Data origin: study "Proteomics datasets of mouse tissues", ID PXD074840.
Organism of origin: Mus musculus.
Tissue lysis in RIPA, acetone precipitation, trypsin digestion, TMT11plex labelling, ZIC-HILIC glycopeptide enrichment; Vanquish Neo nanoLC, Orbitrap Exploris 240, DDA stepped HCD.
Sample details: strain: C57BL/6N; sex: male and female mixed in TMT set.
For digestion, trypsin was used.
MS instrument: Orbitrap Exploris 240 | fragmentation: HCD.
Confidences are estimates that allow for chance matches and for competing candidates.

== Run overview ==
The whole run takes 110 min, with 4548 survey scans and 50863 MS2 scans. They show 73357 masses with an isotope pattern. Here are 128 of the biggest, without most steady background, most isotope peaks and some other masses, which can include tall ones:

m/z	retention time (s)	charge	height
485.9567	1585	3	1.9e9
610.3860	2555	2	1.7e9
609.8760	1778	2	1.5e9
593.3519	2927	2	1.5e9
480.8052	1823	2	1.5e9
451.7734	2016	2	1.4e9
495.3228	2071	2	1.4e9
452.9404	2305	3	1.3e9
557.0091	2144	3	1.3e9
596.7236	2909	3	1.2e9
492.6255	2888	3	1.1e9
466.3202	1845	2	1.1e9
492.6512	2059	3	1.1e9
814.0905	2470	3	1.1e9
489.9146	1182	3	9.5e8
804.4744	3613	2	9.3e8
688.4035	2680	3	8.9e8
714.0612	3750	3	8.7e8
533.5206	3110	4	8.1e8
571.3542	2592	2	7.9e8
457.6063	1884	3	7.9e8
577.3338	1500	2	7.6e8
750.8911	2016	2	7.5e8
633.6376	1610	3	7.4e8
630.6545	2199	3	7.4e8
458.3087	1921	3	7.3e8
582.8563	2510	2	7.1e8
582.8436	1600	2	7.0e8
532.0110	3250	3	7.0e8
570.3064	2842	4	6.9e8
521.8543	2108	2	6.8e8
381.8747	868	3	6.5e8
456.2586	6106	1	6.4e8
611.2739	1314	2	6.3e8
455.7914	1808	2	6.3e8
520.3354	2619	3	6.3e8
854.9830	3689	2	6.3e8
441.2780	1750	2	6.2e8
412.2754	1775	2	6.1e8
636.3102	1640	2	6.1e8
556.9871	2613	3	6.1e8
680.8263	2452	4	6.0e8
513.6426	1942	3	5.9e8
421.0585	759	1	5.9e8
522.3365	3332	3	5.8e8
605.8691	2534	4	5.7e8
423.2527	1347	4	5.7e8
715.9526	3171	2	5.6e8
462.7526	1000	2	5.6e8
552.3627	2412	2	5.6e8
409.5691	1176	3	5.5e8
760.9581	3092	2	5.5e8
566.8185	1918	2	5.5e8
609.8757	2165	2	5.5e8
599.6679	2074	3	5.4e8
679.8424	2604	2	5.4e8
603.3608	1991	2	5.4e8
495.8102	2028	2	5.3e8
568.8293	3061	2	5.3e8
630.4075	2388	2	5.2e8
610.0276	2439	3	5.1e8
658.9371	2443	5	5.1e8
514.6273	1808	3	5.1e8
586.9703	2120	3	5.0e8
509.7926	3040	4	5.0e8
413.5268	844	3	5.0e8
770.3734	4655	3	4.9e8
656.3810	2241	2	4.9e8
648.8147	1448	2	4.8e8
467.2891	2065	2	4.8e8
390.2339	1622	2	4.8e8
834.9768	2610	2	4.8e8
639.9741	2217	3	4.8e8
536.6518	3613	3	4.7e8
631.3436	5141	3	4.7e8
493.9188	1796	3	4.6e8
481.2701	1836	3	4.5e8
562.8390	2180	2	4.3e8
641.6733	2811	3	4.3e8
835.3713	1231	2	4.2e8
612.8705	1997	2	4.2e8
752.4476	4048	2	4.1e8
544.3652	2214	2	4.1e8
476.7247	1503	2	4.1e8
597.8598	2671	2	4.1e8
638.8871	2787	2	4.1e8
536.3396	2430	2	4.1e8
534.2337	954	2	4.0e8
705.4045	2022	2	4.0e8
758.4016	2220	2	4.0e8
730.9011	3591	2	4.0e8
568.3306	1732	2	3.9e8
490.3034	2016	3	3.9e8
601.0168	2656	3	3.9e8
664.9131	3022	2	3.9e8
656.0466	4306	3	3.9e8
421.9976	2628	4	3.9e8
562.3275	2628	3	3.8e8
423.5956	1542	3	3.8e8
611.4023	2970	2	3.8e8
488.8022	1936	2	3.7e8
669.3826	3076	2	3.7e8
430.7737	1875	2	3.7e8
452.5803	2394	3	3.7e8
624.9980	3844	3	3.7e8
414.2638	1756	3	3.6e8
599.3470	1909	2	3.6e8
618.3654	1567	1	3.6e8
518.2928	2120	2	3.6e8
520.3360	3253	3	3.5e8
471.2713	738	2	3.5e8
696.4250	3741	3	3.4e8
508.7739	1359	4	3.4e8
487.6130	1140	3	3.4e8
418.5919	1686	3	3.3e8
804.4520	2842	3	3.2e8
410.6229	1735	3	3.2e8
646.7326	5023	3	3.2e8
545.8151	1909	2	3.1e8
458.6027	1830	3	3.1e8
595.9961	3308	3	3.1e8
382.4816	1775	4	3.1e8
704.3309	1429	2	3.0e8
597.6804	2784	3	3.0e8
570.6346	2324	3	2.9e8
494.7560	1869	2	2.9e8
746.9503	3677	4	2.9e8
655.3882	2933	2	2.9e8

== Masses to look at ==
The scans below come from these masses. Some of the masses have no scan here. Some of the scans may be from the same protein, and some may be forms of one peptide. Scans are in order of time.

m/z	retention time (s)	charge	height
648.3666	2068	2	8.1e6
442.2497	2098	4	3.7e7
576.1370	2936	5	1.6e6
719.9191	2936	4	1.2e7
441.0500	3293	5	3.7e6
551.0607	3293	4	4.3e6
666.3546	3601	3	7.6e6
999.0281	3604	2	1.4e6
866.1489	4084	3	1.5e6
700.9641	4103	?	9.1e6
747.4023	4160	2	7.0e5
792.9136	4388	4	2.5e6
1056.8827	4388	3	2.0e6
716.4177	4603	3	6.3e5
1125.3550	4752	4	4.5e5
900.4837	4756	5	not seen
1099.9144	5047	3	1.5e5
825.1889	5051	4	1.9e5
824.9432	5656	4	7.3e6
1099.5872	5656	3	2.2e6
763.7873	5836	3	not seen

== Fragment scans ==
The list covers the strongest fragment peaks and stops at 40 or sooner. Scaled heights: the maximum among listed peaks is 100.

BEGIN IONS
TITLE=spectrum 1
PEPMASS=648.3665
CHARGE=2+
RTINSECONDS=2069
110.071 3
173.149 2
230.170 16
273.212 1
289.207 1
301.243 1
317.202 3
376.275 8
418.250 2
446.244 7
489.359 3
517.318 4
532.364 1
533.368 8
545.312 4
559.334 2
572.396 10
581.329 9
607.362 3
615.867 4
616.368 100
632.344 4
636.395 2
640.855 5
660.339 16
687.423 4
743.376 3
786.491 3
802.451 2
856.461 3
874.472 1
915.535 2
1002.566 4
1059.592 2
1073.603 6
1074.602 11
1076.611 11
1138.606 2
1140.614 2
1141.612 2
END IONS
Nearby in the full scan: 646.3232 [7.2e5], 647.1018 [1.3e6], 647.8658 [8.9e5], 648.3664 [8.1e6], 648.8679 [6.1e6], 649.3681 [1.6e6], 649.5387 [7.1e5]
Fragment matches: 376.275 is y1 | 489.359 is y2 | 636.395 is y3 | 317.202 is b1 | 446.244 is b2 | 545.312 is b3 | 660.339 is b4 | 572.396 is y3-CH4SO | 687.423 is y4-CH4SO | 786.491 is y5-CH4SO | 915.535 is y6-CH4SO | 743.376 is b5-CH4SO | 856.461 is b6-CH4SO | 289.207 is a1 | 418.250 is a2 | 517.318 is a3 | 632.344 is a4 | 616.368 is parent-CH4SO++ | 230.170 is whole tag
Peptide: [TMT6plex]-SEVDM[Oxidation]LK[TMT6plex]
Certainty: 0.99
Protein: Annexin A2 (Anxa2, P07356)

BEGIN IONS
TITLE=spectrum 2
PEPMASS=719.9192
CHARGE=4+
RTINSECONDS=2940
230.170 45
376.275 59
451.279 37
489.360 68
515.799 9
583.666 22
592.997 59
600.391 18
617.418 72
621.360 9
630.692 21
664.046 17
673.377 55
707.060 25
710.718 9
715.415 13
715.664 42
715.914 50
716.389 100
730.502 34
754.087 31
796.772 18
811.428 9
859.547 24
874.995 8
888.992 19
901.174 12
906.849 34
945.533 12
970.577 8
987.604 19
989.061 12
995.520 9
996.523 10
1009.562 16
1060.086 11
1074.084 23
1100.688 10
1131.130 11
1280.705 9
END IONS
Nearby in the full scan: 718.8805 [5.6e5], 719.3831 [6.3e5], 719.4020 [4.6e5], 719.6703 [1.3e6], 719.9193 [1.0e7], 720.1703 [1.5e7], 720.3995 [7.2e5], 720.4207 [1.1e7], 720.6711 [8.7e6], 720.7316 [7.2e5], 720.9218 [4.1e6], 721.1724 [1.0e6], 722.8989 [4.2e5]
Fragment matches: 376.275 is y1 | 489.360 is y2 | 617.418 is y3 | 730.502 is y4 | 859.547 is y5 | 987.604 is y6 | 1100.688 is y7 | 451.279 is b4++ | 515.799 is b5++ | 888.992 is b9++ | 592.997 is b9+++ | 945.533 is b10++ | 630.692 is b10+++ | 1009.562 is b11++ | 673.377 is b11+++ | 1074.084 is b12++ | 716.389 is b12+++ | 754.087 is b13+++ | 796.772 is b14+++ | 600.391 is y3-NH3 | 970.577 is y6-NH3 | 715.415 is parent-H2O++++ | 715.664 is parent-NH3++++ | 230.170 is whole tag | 715.914 is parent-NH3++++ isotope
Peptide: [TMT6plex]-AQK[TMT6plex]DEEK[TMT6plex]MEIQEIQLK[TMT6plex]
Certainty: 0.99
Protein: Tropomyosin alpha-1 chain (Tpm1, P58771)

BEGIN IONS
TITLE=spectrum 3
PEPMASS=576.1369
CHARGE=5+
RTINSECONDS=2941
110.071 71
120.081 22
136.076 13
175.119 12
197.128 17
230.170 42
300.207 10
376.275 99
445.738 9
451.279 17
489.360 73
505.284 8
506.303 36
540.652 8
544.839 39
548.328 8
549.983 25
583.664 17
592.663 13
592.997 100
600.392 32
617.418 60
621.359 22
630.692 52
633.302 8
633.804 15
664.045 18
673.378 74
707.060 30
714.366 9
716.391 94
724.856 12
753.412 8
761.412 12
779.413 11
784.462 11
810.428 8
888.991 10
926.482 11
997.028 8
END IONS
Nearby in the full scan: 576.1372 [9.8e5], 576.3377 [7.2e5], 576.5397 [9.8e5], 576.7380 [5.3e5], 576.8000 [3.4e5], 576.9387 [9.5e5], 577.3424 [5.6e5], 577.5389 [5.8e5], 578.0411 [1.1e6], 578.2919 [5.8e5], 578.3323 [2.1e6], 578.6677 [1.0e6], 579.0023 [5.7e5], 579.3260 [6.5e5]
The same neutral mass as scan 2, in a different charge state and at about the same time. Recurring here: scan 2's b9++, b9+++, b10+++, b11+++, b12+++, y1, y2 and y3.
Fragment matches: 376.275 is y1 | 489.360 is y2 | 617.418 is y3 | 451.279 is b4++ | 506.303 is b7+++ | 549.983 is b8+++ | 888.991 is b9++ | 592.997 is b9+++ | 630.692 is b10+++ | 673.378 is b11+++ | 716.391 is b12+++ | 600.392 is y3-NH3 | 230.170 is whole tag
Peptide: [TMT6plex]-AQK[TMT6plex]DEEK[TMT6plex]MEIQEIQLK[TMT6plex]
Certainty: 0.99
Protein: Tropomyosin alpha-1 chain (Tpm1, P58771)

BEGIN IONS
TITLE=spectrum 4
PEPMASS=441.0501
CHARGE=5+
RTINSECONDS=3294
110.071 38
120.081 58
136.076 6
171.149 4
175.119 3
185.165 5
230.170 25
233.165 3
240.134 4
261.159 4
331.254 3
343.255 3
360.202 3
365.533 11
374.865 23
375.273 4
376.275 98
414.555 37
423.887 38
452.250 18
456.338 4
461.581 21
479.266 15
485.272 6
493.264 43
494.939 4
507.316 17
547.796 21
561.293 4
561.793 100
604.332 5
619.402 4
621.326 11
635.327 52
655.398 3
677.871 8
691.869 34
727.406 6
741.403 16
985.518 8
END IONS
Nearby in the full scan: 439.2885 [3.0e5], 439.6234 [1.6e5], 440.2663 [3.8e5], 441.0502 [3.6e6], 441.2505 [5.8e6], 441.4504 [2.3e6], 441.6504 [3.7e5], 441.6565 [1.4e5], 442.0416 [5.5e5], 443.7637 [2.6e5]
Fragment matches: 376.275 is y1 | 507.316 is y2 | 985.518 is b5 | 493.264 is b5++ | 561.793 is b6++ | 374.865 is b6+++ | 635.327 is b7++ | 423.887 is b7+++ | 691.869 is b8++ | 461.581 is b8+++ | 741.403 is b9++ | 604.332 is y3-NH3 | 233.165 is internal FL-CO | 261.159 is internal FL | 110.071 is H immonium | 120.081 is F immonium | 230.170 is whole tag
Peptide: [TMT6plex]-FREWHHFLVVNMK[TMT6plex]
Certainty: 0.99
Protein: Phosphatidylethanolamine-binding protein 1 (Pebp1, P70296)

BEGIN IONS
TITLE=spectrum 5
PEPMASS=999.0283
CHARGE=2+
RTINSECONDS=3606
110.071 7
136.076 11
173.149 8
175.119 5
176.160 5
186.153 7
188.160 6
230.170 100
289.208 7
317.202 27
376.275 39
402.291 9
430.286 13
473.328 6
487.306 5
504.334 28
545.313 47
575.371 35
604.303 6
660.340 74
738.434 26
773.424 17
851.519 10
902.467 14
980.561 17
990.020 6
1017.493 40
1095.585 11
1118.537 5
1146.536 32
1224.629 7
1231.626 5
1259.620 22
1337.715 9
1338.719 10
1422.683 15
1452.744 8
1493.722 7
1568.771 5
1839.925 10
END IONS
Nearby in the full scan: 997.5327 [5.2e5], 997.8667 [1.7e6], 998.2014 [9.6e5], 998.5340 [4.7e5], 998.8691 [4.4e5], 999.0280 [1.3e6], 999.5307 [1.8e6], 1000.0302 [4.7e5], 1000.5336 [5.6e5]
Fragment matches: 376.275 is y1 | 504.334 is y2 | 575.371 is y3 | 738.434 is y4 | 851.519 is y5 | 980.561 is y6 | 1095.585 is y7 | 1224.629 is y8 | 1337.715 is y9 | 1452.744 is y10 | 317.202 is b1 | 430.286 is b2 | 545.313 is b3 | 660.340 is b4 | 773.424 is b5 | 902.467 is b6 | 1017.493 is b7 | 1146.536 is b8 | 1259.620 is b9 | 1422.683 is b10 | 1493.722 is b11 | 487.306 is y2-NH3 | 604.303 is y8-NH3++ | 289.208 is a1 | 402.291 is a2 | 1118.537 is a8 | 1231.626 is a9 | 990.020 is parent-H2O++ | 136.076 is Y immonium | 230.170 is whole tag | 1338.719 is y9 isotope
Peptide: [TMT6plex]-SIDDLEDELYAQK[TMT6plex]
Certainty: 0.99
Protein: Tropomyosin alpha-1 chain (Tpm1, P58771)

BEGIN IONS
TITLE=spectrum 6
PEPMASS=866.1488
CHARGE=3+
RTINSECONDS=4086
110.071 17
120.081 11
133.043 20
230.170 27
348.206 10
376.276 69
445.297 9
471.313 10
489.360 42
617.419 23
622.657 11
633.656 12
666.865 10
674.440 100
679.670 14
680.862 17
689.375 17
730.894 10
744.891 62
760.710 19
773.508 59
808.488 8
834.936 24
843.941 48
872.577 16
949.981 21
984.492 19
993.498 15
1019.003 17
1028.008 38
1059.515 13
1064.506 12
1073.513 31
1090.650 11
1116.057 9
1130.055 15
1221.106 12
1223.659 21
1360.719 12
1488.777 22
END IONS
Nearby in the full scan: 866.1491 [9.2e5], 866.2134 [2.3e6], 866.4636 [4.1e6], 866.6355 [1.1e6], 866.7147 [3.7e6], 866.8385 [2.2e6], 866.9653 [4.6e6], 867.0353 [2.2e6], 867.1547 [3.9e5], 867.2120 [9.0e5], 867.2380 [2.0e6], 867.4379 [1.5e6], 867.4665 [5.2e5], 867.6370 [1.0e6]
Fragment matches: 376.276 is y1 | 230.170 is whole tag
Peptide: [TMT6plex]-LEK[TMT6plex]SIDDLEDELYAQK[TMT6plex]
Certainty: 0.60
Protein: Tropomyosin alpha-1 chain (Tpm1, P58771), if the peptide is right
Likely co-fragmented peptide: [TMT6plex]-IQHSITAQDHQPTPDSC[Carbamidomethyl]IISMVVGQLK[TMT6plex], 4+, precursor 866.21. Ions: 471.313 is b2 | 489.360 is y2 | 617.419 is y3 | 674.440 is y4 | 773.508 is y5 | 808.488 is b5 | 872.577 is y6 | 1090.650 is y8 | 1223.659 is b9 | 1360.719 is b10 | 1488.777 is b11

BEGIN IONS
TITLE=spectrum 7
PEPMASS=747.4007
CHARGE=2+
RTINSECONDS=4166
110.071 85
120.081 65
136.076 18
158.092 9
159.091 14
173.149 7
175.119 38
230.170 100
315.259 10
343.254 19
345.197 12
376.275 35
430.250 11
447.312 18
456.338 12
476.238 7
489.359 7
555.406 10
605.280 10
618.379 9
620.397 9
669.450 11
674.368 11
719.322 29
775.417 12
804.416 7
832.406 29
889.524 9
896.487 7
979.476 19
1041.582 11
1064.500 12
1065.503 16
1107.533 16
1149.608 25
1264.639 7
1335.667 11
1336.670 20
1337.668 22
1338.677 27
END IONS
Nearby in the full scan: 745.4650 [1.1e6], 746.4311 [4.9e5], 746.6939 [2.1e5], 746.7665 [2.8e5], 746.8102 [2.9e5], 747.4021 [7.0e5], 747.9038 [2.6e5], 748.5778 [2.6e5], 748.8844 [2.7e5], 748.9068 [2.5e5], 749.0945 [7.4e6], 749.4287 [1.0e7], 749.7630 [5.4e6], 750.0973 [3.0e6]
Fragment matches: 175.119 is y1 | 889.524 is y7 | 1149.608 is y9 | 345.197 is b1 | 476.238 is b2 | 605.280 is b3 | 719.322 is b4 | 832.406 is b5 | 979.476 is b6 | 1107.533 is b7 | 158.092 is y1-NH3 | 804.416 is a5 | 120.081 is F immonium | 230.170 is whole tag
Peptide: [TMT6plex]-DMENLFQLVR
Certainty: 0.99
Protein: ATP-dependent (S)-NAD(P)H-hydrate dehydratase (Naxd, Q9CZ42)

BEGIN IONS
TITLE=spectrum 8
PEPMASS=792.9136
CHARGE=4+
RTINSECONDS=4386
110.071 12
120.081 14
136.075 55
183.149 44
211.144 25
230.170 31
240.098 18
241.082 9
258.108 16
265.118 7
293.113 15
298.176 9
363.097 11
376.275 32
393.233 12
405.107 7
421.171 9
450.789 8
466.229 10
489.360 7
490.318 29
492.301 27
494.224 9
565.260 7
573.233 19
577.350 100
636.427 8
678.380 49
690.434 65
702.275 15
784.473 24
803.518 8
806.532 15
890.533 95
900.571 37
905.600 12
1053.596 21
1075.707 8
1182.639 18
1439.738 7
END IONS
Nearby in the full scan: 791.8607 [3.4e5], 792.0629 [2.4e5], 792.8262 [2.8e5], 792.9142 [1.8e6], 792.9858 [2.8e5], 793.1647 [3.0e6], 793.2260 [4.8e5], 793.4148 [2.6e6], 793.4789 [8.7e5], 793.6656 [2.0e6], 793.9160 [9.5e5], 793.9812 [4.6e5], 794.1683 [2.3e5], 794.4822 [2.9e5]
Fragment matches: 376.275 is y1 | 490.318 is y2 | 577.350 is y3 | 690.434 is y4 | 803.518 is y5 | 900.571 is y6 | 450.789 is y6++ | 393.233 is b1 | 492.301 is b2 | 678.380 is b3 | 890.533 is b5 | 1053.596 is b6 | 1182.639 is b7 | 1439.738 is b9 | 183.149 is internal PL-CO | 211.144 is internal PL | 240.098 is internal EQ-H2O | 258.108 is internal EQ | 265.118 is internal YE-CO | 293.113 is internal YE | 298.176 is internal PLS | 363.097 is internal SC[Carbamidomethyl]D | 405.107 is internal C[Carbamidomethyl]DE | 421.171 is internal YEQ | 573.233 is internal PLSC[Carbamidomethyl]D | 702.275 is internal PLSC[Carbamidomethyl]DE | 136.075 is Y immonium | 230.170 is whole tag
Peptide: [TMT6plex]-YVWLVYEQEQPLSC[Carbamidomethyl]DEPILSNK[TMT6plex]
Certainty: 0.99
Protein: Phosphatidylethanolamine-binding protein 1 (Pebp1, P70296)

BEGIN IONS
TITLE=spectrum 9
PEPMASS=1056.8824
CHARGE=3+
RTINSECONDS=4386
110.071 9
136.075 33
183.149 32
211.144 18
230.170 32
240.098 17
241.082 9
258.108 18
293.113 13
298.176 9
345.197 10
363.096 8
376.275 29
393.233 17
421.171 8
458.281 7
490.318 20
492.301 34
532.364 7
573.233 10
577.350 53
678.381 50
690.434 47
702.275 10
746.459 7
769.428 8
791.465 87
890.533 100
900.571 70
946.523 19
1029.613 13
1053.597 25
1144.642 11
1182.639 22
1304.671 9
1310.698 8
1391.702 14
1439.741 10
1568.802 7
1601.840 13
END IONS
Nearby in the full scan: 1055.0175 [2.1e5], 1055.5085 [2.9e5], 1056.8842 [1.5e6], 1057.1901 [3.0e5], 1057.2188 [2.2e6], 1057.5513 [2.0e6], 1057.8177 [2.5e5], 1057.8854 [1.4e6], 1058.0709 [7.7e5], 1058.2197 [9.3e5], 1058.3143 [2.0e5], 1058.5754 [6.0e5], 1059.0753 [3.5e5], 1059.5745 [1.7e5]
The same neutral mass as scan 8, in a different charge state and at about the same time. Shared peaks include scan 8's b6, b7, b9, y1, y2, y3, y4 and y6.
Fragment matches: 376.275 is y1 | 490.318 is y2 | 577.350 is y3 | 690.434 is y4 | 900.571 is y6 | 1029.613 is y7 | 1144.642 is y8 | 1304.671 is y9 | 1391.702 is y10 | 1601.840 is y12 | 393.233 is b1 | 492.301 is b2 | 678.381 is b3 | 791.465 is b4 | 890.533 is b5 | 1053.597 is b6 | 1182.639 is b7 | 1310.698 is b8 | 1439.741 is b9 | 183.149 is internal PL-CO | 211.144 is internal PL | 240.098 is internal EQ-H2O | 258.108 is internal EQ | 293.113 is internal YE | 298.176 is internal PLS | 363.096 is internal SC[Carbamidomethyl]D | 421.171 is internal YEQ | 573.233 is internal PLSC[Carbamidomethyl]D | 702.275 is internal PLSC[Carbamidomethyl]DE | 136.075 is Y immonium | 230.170 is whole tag
Peptide: [TMT6plex]-YVWLVYEQEQPLSC[Carbamidomethyl]DEPILSNK[TMT6plex]
Certainty: 0.99
Protein: Phosphatidylethanolamine-binding protein 1 (Pebp1, P70296)

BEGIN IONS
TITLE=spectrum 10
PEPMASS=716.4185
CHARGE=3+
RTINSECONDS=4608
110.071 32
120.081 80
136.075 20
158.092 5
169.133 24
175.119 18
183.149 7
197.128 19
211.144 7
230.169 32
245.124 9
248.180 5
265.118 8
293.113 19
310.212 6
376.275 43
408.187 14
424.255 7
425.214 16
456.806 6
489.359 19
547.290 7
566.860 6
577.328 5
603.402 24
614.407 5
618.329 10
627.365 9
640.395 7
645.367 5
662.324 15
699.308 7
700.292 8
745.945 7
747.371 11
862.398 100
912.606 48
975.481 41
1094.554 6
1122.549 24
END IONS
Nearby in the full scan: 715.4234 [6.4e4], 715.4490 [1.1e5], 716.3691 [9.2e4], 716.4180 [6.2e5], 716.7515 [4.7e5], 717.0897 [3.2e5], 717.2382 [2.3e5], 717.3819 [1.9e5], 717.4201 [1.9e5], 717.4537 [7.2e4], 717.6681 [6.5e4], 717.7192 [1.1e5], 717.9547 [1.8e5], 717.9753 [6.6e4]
Fragment matches: 376.275 is y1 | 489.359 is y2 | 603.402 is y3 | 912.606 is y6 | 456.806 is y6++ | 547.290 is b3 | 618.329 is b4 | 747.371 is b5 | 862.398 is b6 | 975.481 is b7 | 1122.549 is b8 | 1094.554 is a8 | 169.133 is internal PV-CO | 183.149 is internal IP-CO | 197.128 is internal PV | 211.144 is internal IP | 310.212 is internal IPV | 424.255 is internal PVLN | 120.081 is F immonium | 230.169 is whole tag
Peptide: [TMT6plex]-TSEAEDIFIPVLNIK[TMT6plex]
Certainty: 0.99
Protein: Exopolyphosphatase PRUNE1 (Prune1, Q8BIW1)

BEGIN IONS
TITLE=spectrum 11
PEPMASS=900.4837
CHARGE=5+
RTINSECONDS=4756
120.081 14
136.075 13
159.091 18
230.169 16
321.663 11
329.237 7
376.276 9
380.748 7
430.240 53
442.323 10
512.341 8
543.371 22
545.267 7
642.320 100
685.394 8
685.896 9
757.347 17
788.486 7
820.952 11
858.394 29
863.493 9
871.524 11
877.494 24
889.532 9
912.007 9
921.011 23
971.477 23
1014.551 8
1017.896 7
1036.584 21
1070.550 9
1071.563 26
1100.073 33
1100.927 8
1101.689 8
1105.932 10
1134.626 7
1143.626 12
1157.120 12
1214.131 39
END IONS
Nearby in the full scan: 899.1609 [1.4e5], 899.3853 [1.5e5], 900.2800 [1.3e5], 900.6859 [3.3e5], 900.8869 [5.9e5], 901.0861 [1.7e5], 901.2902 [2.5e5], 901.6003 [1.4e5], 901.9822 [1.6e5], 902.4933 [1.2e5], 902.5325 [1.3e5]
Fragment matches: 430.240 is y4 | 545.267 is y5 | 642.320 is y6 | 321.663 is y6++ | 757.347 is y7 | 858.394 is y8 | 971.477 is y9 | 1070.550 is y10 | 1036.584 is y17++ | 329.237 is b1 | 442.323 is b2 | 543.371 is b3 | 685.394 is b10++ | 820.952 is b13++ | 877.494 is b14++ | 921.011 is b15++ | 1071.563 is b17++ | 1100.073 is b18++ | 1214.131 is b20++ | 1017.896 is b24+++ | 1105.932 is b26+++ | 1143.626 is b27+++ | 912.007 is b15-H2O++ | 512.341 is internal PGK[TMT6plex] | 788.486 is internal PGK[TMT6plex]LY | 889.532 is internal PGK[TMT6plex]LYT | 136.075 is Y immonium | 159.091 is W immonium | 230.169 is whole tag | 685.896 is b10++ isotope
Peptide: [TMT6plex]-VLTPTQVMNRPSSISWDGLDPGK[TMT6plex]LYTLVLTDPDAPSR
Certainty: 0.99
Protein: Phosphatidylethanolamine-binding protein 1 (Pebp1, P70296)

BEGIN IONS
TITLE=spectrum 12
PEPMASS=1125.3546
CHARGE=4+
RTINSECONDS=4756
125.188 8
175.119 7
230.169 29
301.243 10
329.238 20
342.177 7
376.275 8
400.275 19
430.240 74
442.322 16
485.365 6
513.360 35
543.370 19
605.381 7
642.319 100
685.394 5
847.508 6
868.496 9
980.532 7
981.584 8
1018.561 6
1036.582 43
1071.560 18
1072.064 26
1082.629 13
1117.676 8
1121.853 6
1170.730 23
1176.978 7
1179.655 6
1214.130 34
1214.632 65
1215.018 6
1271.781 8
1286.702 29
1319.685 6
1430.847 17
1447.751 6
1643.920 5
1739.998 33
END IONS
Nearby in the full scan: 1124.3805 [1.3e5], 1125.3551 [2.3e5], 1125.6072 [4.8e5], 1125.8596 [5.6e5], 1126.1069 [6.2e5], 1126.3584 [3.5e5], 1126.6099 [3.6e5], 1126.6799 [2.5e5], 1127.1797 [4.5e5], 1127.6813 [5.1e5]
The same neutral mass as scan 11, in a different charge state and at about the same time. The peaks in common include scan 11's b2, b3, b10++, b17++, b20++, y4, y6 and y17++.
Fragment matches: 175.119 is y1 | 430.240 is y4 | 642.319 is y6 | 1447.751 is y13 | 1036.582 is y17++ | 329.238 is b1 | 442.322 is b2 | 543.370 is b3 | 685.394 is b10++ | 1071.560 is b17++ | 1214.130 is b20++ | 342.177 is y3-NH3 | 868.496 is b14-H2O++ | 301.243 is a1 | 230.169 is whole tag | 1072.064 is b17++ isotope | 1214.632 is b20++ isotope
Peptide: [TMT6plex]-VLTPTQVMNRPSSISWDGLDPGK[TMT6plex]LYTLVLTDPDAPSR
Certainty: 0.90
Protein: Phosphatidylethanolamine-binding protein 1 (Pebp1, P70296)

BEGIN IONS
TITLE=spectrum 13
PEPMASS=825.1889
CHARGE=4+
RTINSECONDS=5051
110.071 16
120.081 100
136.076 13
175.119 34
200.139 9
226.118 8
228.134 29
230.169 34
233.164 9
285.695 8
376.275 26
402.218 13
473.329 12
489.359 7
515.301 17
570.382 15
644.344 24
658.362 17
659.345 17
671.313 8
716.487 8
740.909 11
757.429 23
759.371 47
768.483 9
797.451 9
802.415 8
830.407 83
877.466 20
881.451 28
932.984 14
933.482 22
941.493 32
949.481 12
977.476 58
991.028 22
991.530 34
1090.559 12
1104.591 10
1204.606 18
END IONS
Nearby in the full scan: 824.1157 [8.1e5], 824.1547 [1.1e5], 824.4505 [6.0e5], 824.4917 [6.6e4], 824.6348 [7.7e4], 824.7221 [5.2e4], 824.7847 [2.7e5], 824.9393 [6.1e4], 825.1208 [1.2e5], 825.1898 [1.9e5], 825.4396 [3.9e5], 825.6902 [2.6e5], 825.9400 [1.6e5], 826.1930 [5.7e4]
Fragment matches: 175.119 is y1 | 671.313 is y5 | 881.451 is y7 | 740.909 is y10++ | 797.451 is y11++ | 877.466 is y12++ | 941.493 is y13++ | 991.028 is y14++ | 1104.591 is y16++ | 402.218 is b2 | 515.301 is b3 | 644.344 is b4 | 759.371 is b5 | 830.407 is b6 | 977.476 is b7 | 1090.559 is b8 | 1204.606 is b9 | 932.984 is y13-NH3++ | 802.415 is a6 | 949.481 is a7 | 200.139 is internal LN-CO | 228.134 is internal LN | 120.081 is F immonium | 136.076 is Y immonium | 230.169 is whole tag | 933.482 is y13-NH3++ isotope | 991.530 is y14++ isotope
Peptide: [TMT6plex]-GDLEN[Deamidated]AFLNLVQC[Carbamidomethyl]IQNK[TMT6plex]PLYFADR
Certainty: 0.99
Protein: Annexin A2 (Anxa2, P07356)

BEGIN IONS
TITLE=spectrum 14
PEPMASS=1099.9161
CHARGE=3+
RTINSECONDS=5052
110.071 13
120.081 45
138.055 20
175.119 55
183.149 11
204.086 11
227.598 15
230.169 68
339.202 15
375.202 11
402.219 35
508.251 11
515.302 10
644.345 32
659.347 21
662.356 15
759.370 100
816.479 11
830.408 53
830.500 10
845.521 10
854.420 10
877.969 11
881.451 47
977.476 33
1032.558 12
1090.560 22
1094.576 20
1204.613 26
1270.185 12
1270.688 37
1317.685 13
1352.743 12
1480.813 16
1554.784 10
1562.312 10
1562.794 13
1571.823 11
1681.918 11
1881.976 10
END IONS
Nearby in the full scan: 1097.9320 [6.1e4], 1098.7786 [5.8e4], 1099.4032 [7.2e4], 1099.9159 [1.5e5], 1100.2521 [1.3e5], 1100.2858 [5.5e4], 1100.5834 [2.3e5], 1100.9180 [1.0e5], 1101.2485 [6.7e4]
Same neutral mass as scan 13, in a different charge state and at about the same time. Shared peaks include that scan's b4, b5, b6, b7, b8, b9, y1 and y7.
Fragment matches: 175.119 is y1 | 508.251 is y4 | 881.451 is y7 | 1352.743 is y9 | 1480.813 is y10 | 1881.976 is y13 | 1270.185 is y19++ | 402.219 is b2 | 515.302 is b3 | 644.345 is b4 | 759.370 is b5 | 830.408 is b6 | 977.476 is b7 | 1090.560 is b8 | 1204.613 is b9 | 1317.685 is b10 | 1562.312 is b23++ | 375.202 is internal FLN | 120.081 is F immonium | 230.169 is whole tag
Peptide: [TMT6plex]-GDLEN[Deamidated]AFLNLVQC[Carbamidomethyl]IQNK[TMT6plex]PLYFADR
Certainty: 0.99
Protein: Annexin A2 (Anxa2, P07356)

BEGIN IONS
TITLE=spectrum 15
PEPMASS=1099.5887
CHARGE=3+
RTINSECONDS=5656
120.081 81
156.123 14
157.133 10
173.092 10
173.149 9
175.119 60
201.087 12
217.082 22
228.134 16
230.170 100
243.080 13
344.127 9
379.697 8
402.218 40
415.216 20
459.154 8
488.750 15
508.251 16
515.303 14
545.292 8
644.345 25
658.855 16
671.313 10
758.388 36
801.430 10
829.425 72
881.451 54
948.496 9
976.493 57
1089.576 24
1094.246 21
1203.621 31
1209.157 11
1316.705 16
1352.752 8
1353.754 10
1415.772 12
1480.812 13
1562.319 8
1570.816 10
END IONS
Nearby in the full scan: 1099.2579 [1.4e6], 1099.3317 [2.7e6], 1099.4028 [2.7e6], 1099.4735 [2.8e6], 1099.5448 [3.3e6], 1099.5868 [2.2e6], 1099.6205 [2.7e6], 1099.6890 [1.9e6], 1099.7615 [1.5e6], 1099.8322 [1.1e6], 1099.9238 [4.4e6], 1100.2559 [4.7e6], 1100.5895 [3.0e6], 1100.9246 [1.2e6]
Against scan 14, the neutral mass is about 0.98 Da lighter. Recurring here: scan 14's b2, b3, b4, y1, y4, y7, y9 and y10. Moved by the same mass: that scan's b5 to 758.388, b6 to 829.425, b7 to 976.493, b8 to 1089.576, b9 to 1203.621.
Fragment matches: 175.119 is y1 | 508.251 is y4 | 671.313 is y5 | 881.451 is y7 | 1352.752 is y9 | 1480.812 is y10 | 402.218 is b2 | 515.303 is b3 | 644.345 is b4 | 758.388 is b5 | 829.425 is b6 | 976.493 is b7 | 1089.576 is b8 | 1203.621 is b9 | 1316.705 is b10 | 1415.772 is b11 | 801.430 is a6 | 948.496 is a7 | 228.134 is internal LN | 120.081 is F immonium | 230.170 is whole tag | 1353.754 is y9 isotope
Peptide: [TMT6plex]-GDLENAFLNLVQC[Carbamidomethyl]IQNK[TMT6plex]PLYFADR
Certainty: 0.99
Protein: Annexin A2 (Anxa2, P07356)

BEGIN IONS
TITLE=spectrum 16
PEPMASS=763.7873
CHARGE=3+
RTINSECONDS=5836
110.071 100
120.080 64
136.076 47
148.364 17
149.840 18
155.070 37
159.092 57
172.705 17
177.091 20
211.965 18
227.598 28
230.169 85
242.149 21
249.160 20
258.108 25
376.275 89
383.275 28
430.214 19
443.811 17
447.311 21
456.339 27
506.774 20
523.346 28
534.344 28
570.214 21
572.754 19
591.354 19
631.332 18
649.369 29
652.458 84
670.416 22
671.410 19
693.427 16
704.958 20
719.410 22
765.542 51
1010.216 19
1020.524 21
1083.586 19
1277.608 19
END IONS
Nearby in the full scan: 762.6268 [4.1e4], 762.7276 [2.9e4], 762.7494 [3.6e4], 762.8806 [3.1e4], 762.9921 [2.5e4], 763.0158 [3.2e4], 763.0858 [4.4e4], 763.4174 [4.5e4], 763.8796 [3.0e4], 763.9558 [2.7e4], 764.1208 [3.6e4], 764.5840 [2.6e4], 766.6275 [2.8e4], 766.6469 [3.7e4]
Fragment matches: 376.275 is y1 | 447.311 is y2 | 534.344 is y3 | 649.369 is y4 | 1083.586 is y8 | 456.339 is b2 | 652.458 is b4 | 765.542 is b5 | 136.076 is Y immonium | 230.169 is whole tag
Peptide: [TMT6plex]-LLPVLQEALSAYLDSAK[TMT6plex]
Certainty: 0.99
Protein: Exopolyphosphatase PRUNE1 (Prune1, Q8BIW1)

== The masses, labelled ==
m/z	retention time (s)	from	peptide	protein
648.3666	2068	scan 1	[TMT6plex]-SEVDM[Oxidation]LK[TMT6plex]	Anxa2
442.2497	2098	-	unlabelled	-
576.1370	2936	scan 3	[TMT6plex]-AQK[TMT6plex]DEEK[TMT6plex]MEIQEIQLK[TMT6plex]	Tpm1
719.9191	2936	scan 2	[TMT6plex]-AQK[TMT6plex]DEEK[TMT6plex]MEIQEIQLK[TMT6plex]	Tpm1
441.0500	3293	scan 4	[TMT6plex]-FREWHHFLVVNMK[TMT6plex]	Pebp1
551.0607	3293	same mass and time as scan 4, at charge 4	[TMT6plex]-FREWHHFLVVNMK[TMT6plex]	Pebp1
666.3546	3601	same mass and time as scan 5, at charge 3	[TMT6plex]-SIDDLEDELYAQK[TMT6plex]	Tpm1
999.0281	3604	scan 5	[TMT6plex]-SIDDLEDELYAQK[TMT6plex]	Tpm1
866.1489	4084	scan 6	[TMT6plex]-LEK[TMT6plex]SIDDLEDELYAQK[TMT6plex] (uncertain)	Tpm1, if the peptide is right
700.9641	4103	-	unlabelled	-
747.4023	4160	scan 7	[TMT6plex]-DMENLFQLVR	Naxd
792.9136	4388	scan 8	[TMT6plex]-YVWLVYEQEQPLSC[Carbamidomethyl]DEPILSNK[TMT6plex]	Pebp1
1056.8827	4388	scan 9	[TMT6plex]-YVWLVYEQEQPLSC[Carbamidomethyl]DEPILSNK[TMT6plex]	Pebp1
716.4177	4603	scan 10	[TMT6plex]-TSEAEDIFIPVLNIK[TMT6plex]	Prune1
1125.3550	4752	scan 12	[TMT6plex]-VLTPTQVMNRPSSISWDGLDPGK[TMT6plex]LYTLVLTDPDAPSR	Pebp1
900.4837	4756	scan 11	[TMT6plex]-VLTPTQVMNRPSSISWDGLDPGK[TMT6plex]LYTLVLTDPDAPSR	Pebp1
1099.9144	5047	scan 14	[TMT6plex]-GDLEN[Deamidated]AFLNLVQC[Carbamidomethyl]IQNK[TMT6plex]PLYFADR	Anxa2
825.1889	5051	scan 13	[TMT6plex]-GDLEN[Deamidated]AFLNLVQC[Carbamidomethyl]IQNK[TMT6plex]PLYFADR	Anxa2
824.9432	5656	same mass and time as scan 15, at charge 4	[TMT6plex]-GDLENAFLNLVQC[Carbamidomethyl]IQNK[TMT6plex]PLYFADR	Anxa2
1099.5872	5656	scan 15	[TMT6plex]-GDLENAFLNLVQC[Carbamidomethyl]IQNK[TMT6plex]PLYFADR	Anxa2
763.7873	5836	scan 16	[TMT6plex]-LLPVLQEALSAYLDSAK[TMT6plex]	Prune1

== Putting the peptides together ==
- Scans 1, 13, 14 and 15: 2 peptides of Annexin A2 (Anxa2, P07356). These scans cover residues 250-273 and 296-302 of its 339 residues.
- Scans 2, 3 and 5: 2 peptides of Tropomyosin alpha-1 chain (Tpm1, P58771). These scans cover residues 134-149 and 252-264 of its 284 residues. Scan 6 may belong here too.
- Scans 4, 8, 9, 11 and 12: 3 peptides of Phosphatidylethanolamine-binding protein 1 (Pebp1, P70296). These scans cover residues 40-76, 81-93 and 120-141 of its 187 residues.
- Scans 10 and 16: 2 peptides of Exopolyphosphatase PRUNE1 (Prune1, Q8BIW1). These scans cover residues 45-59 and 351-367 of its 454 residues.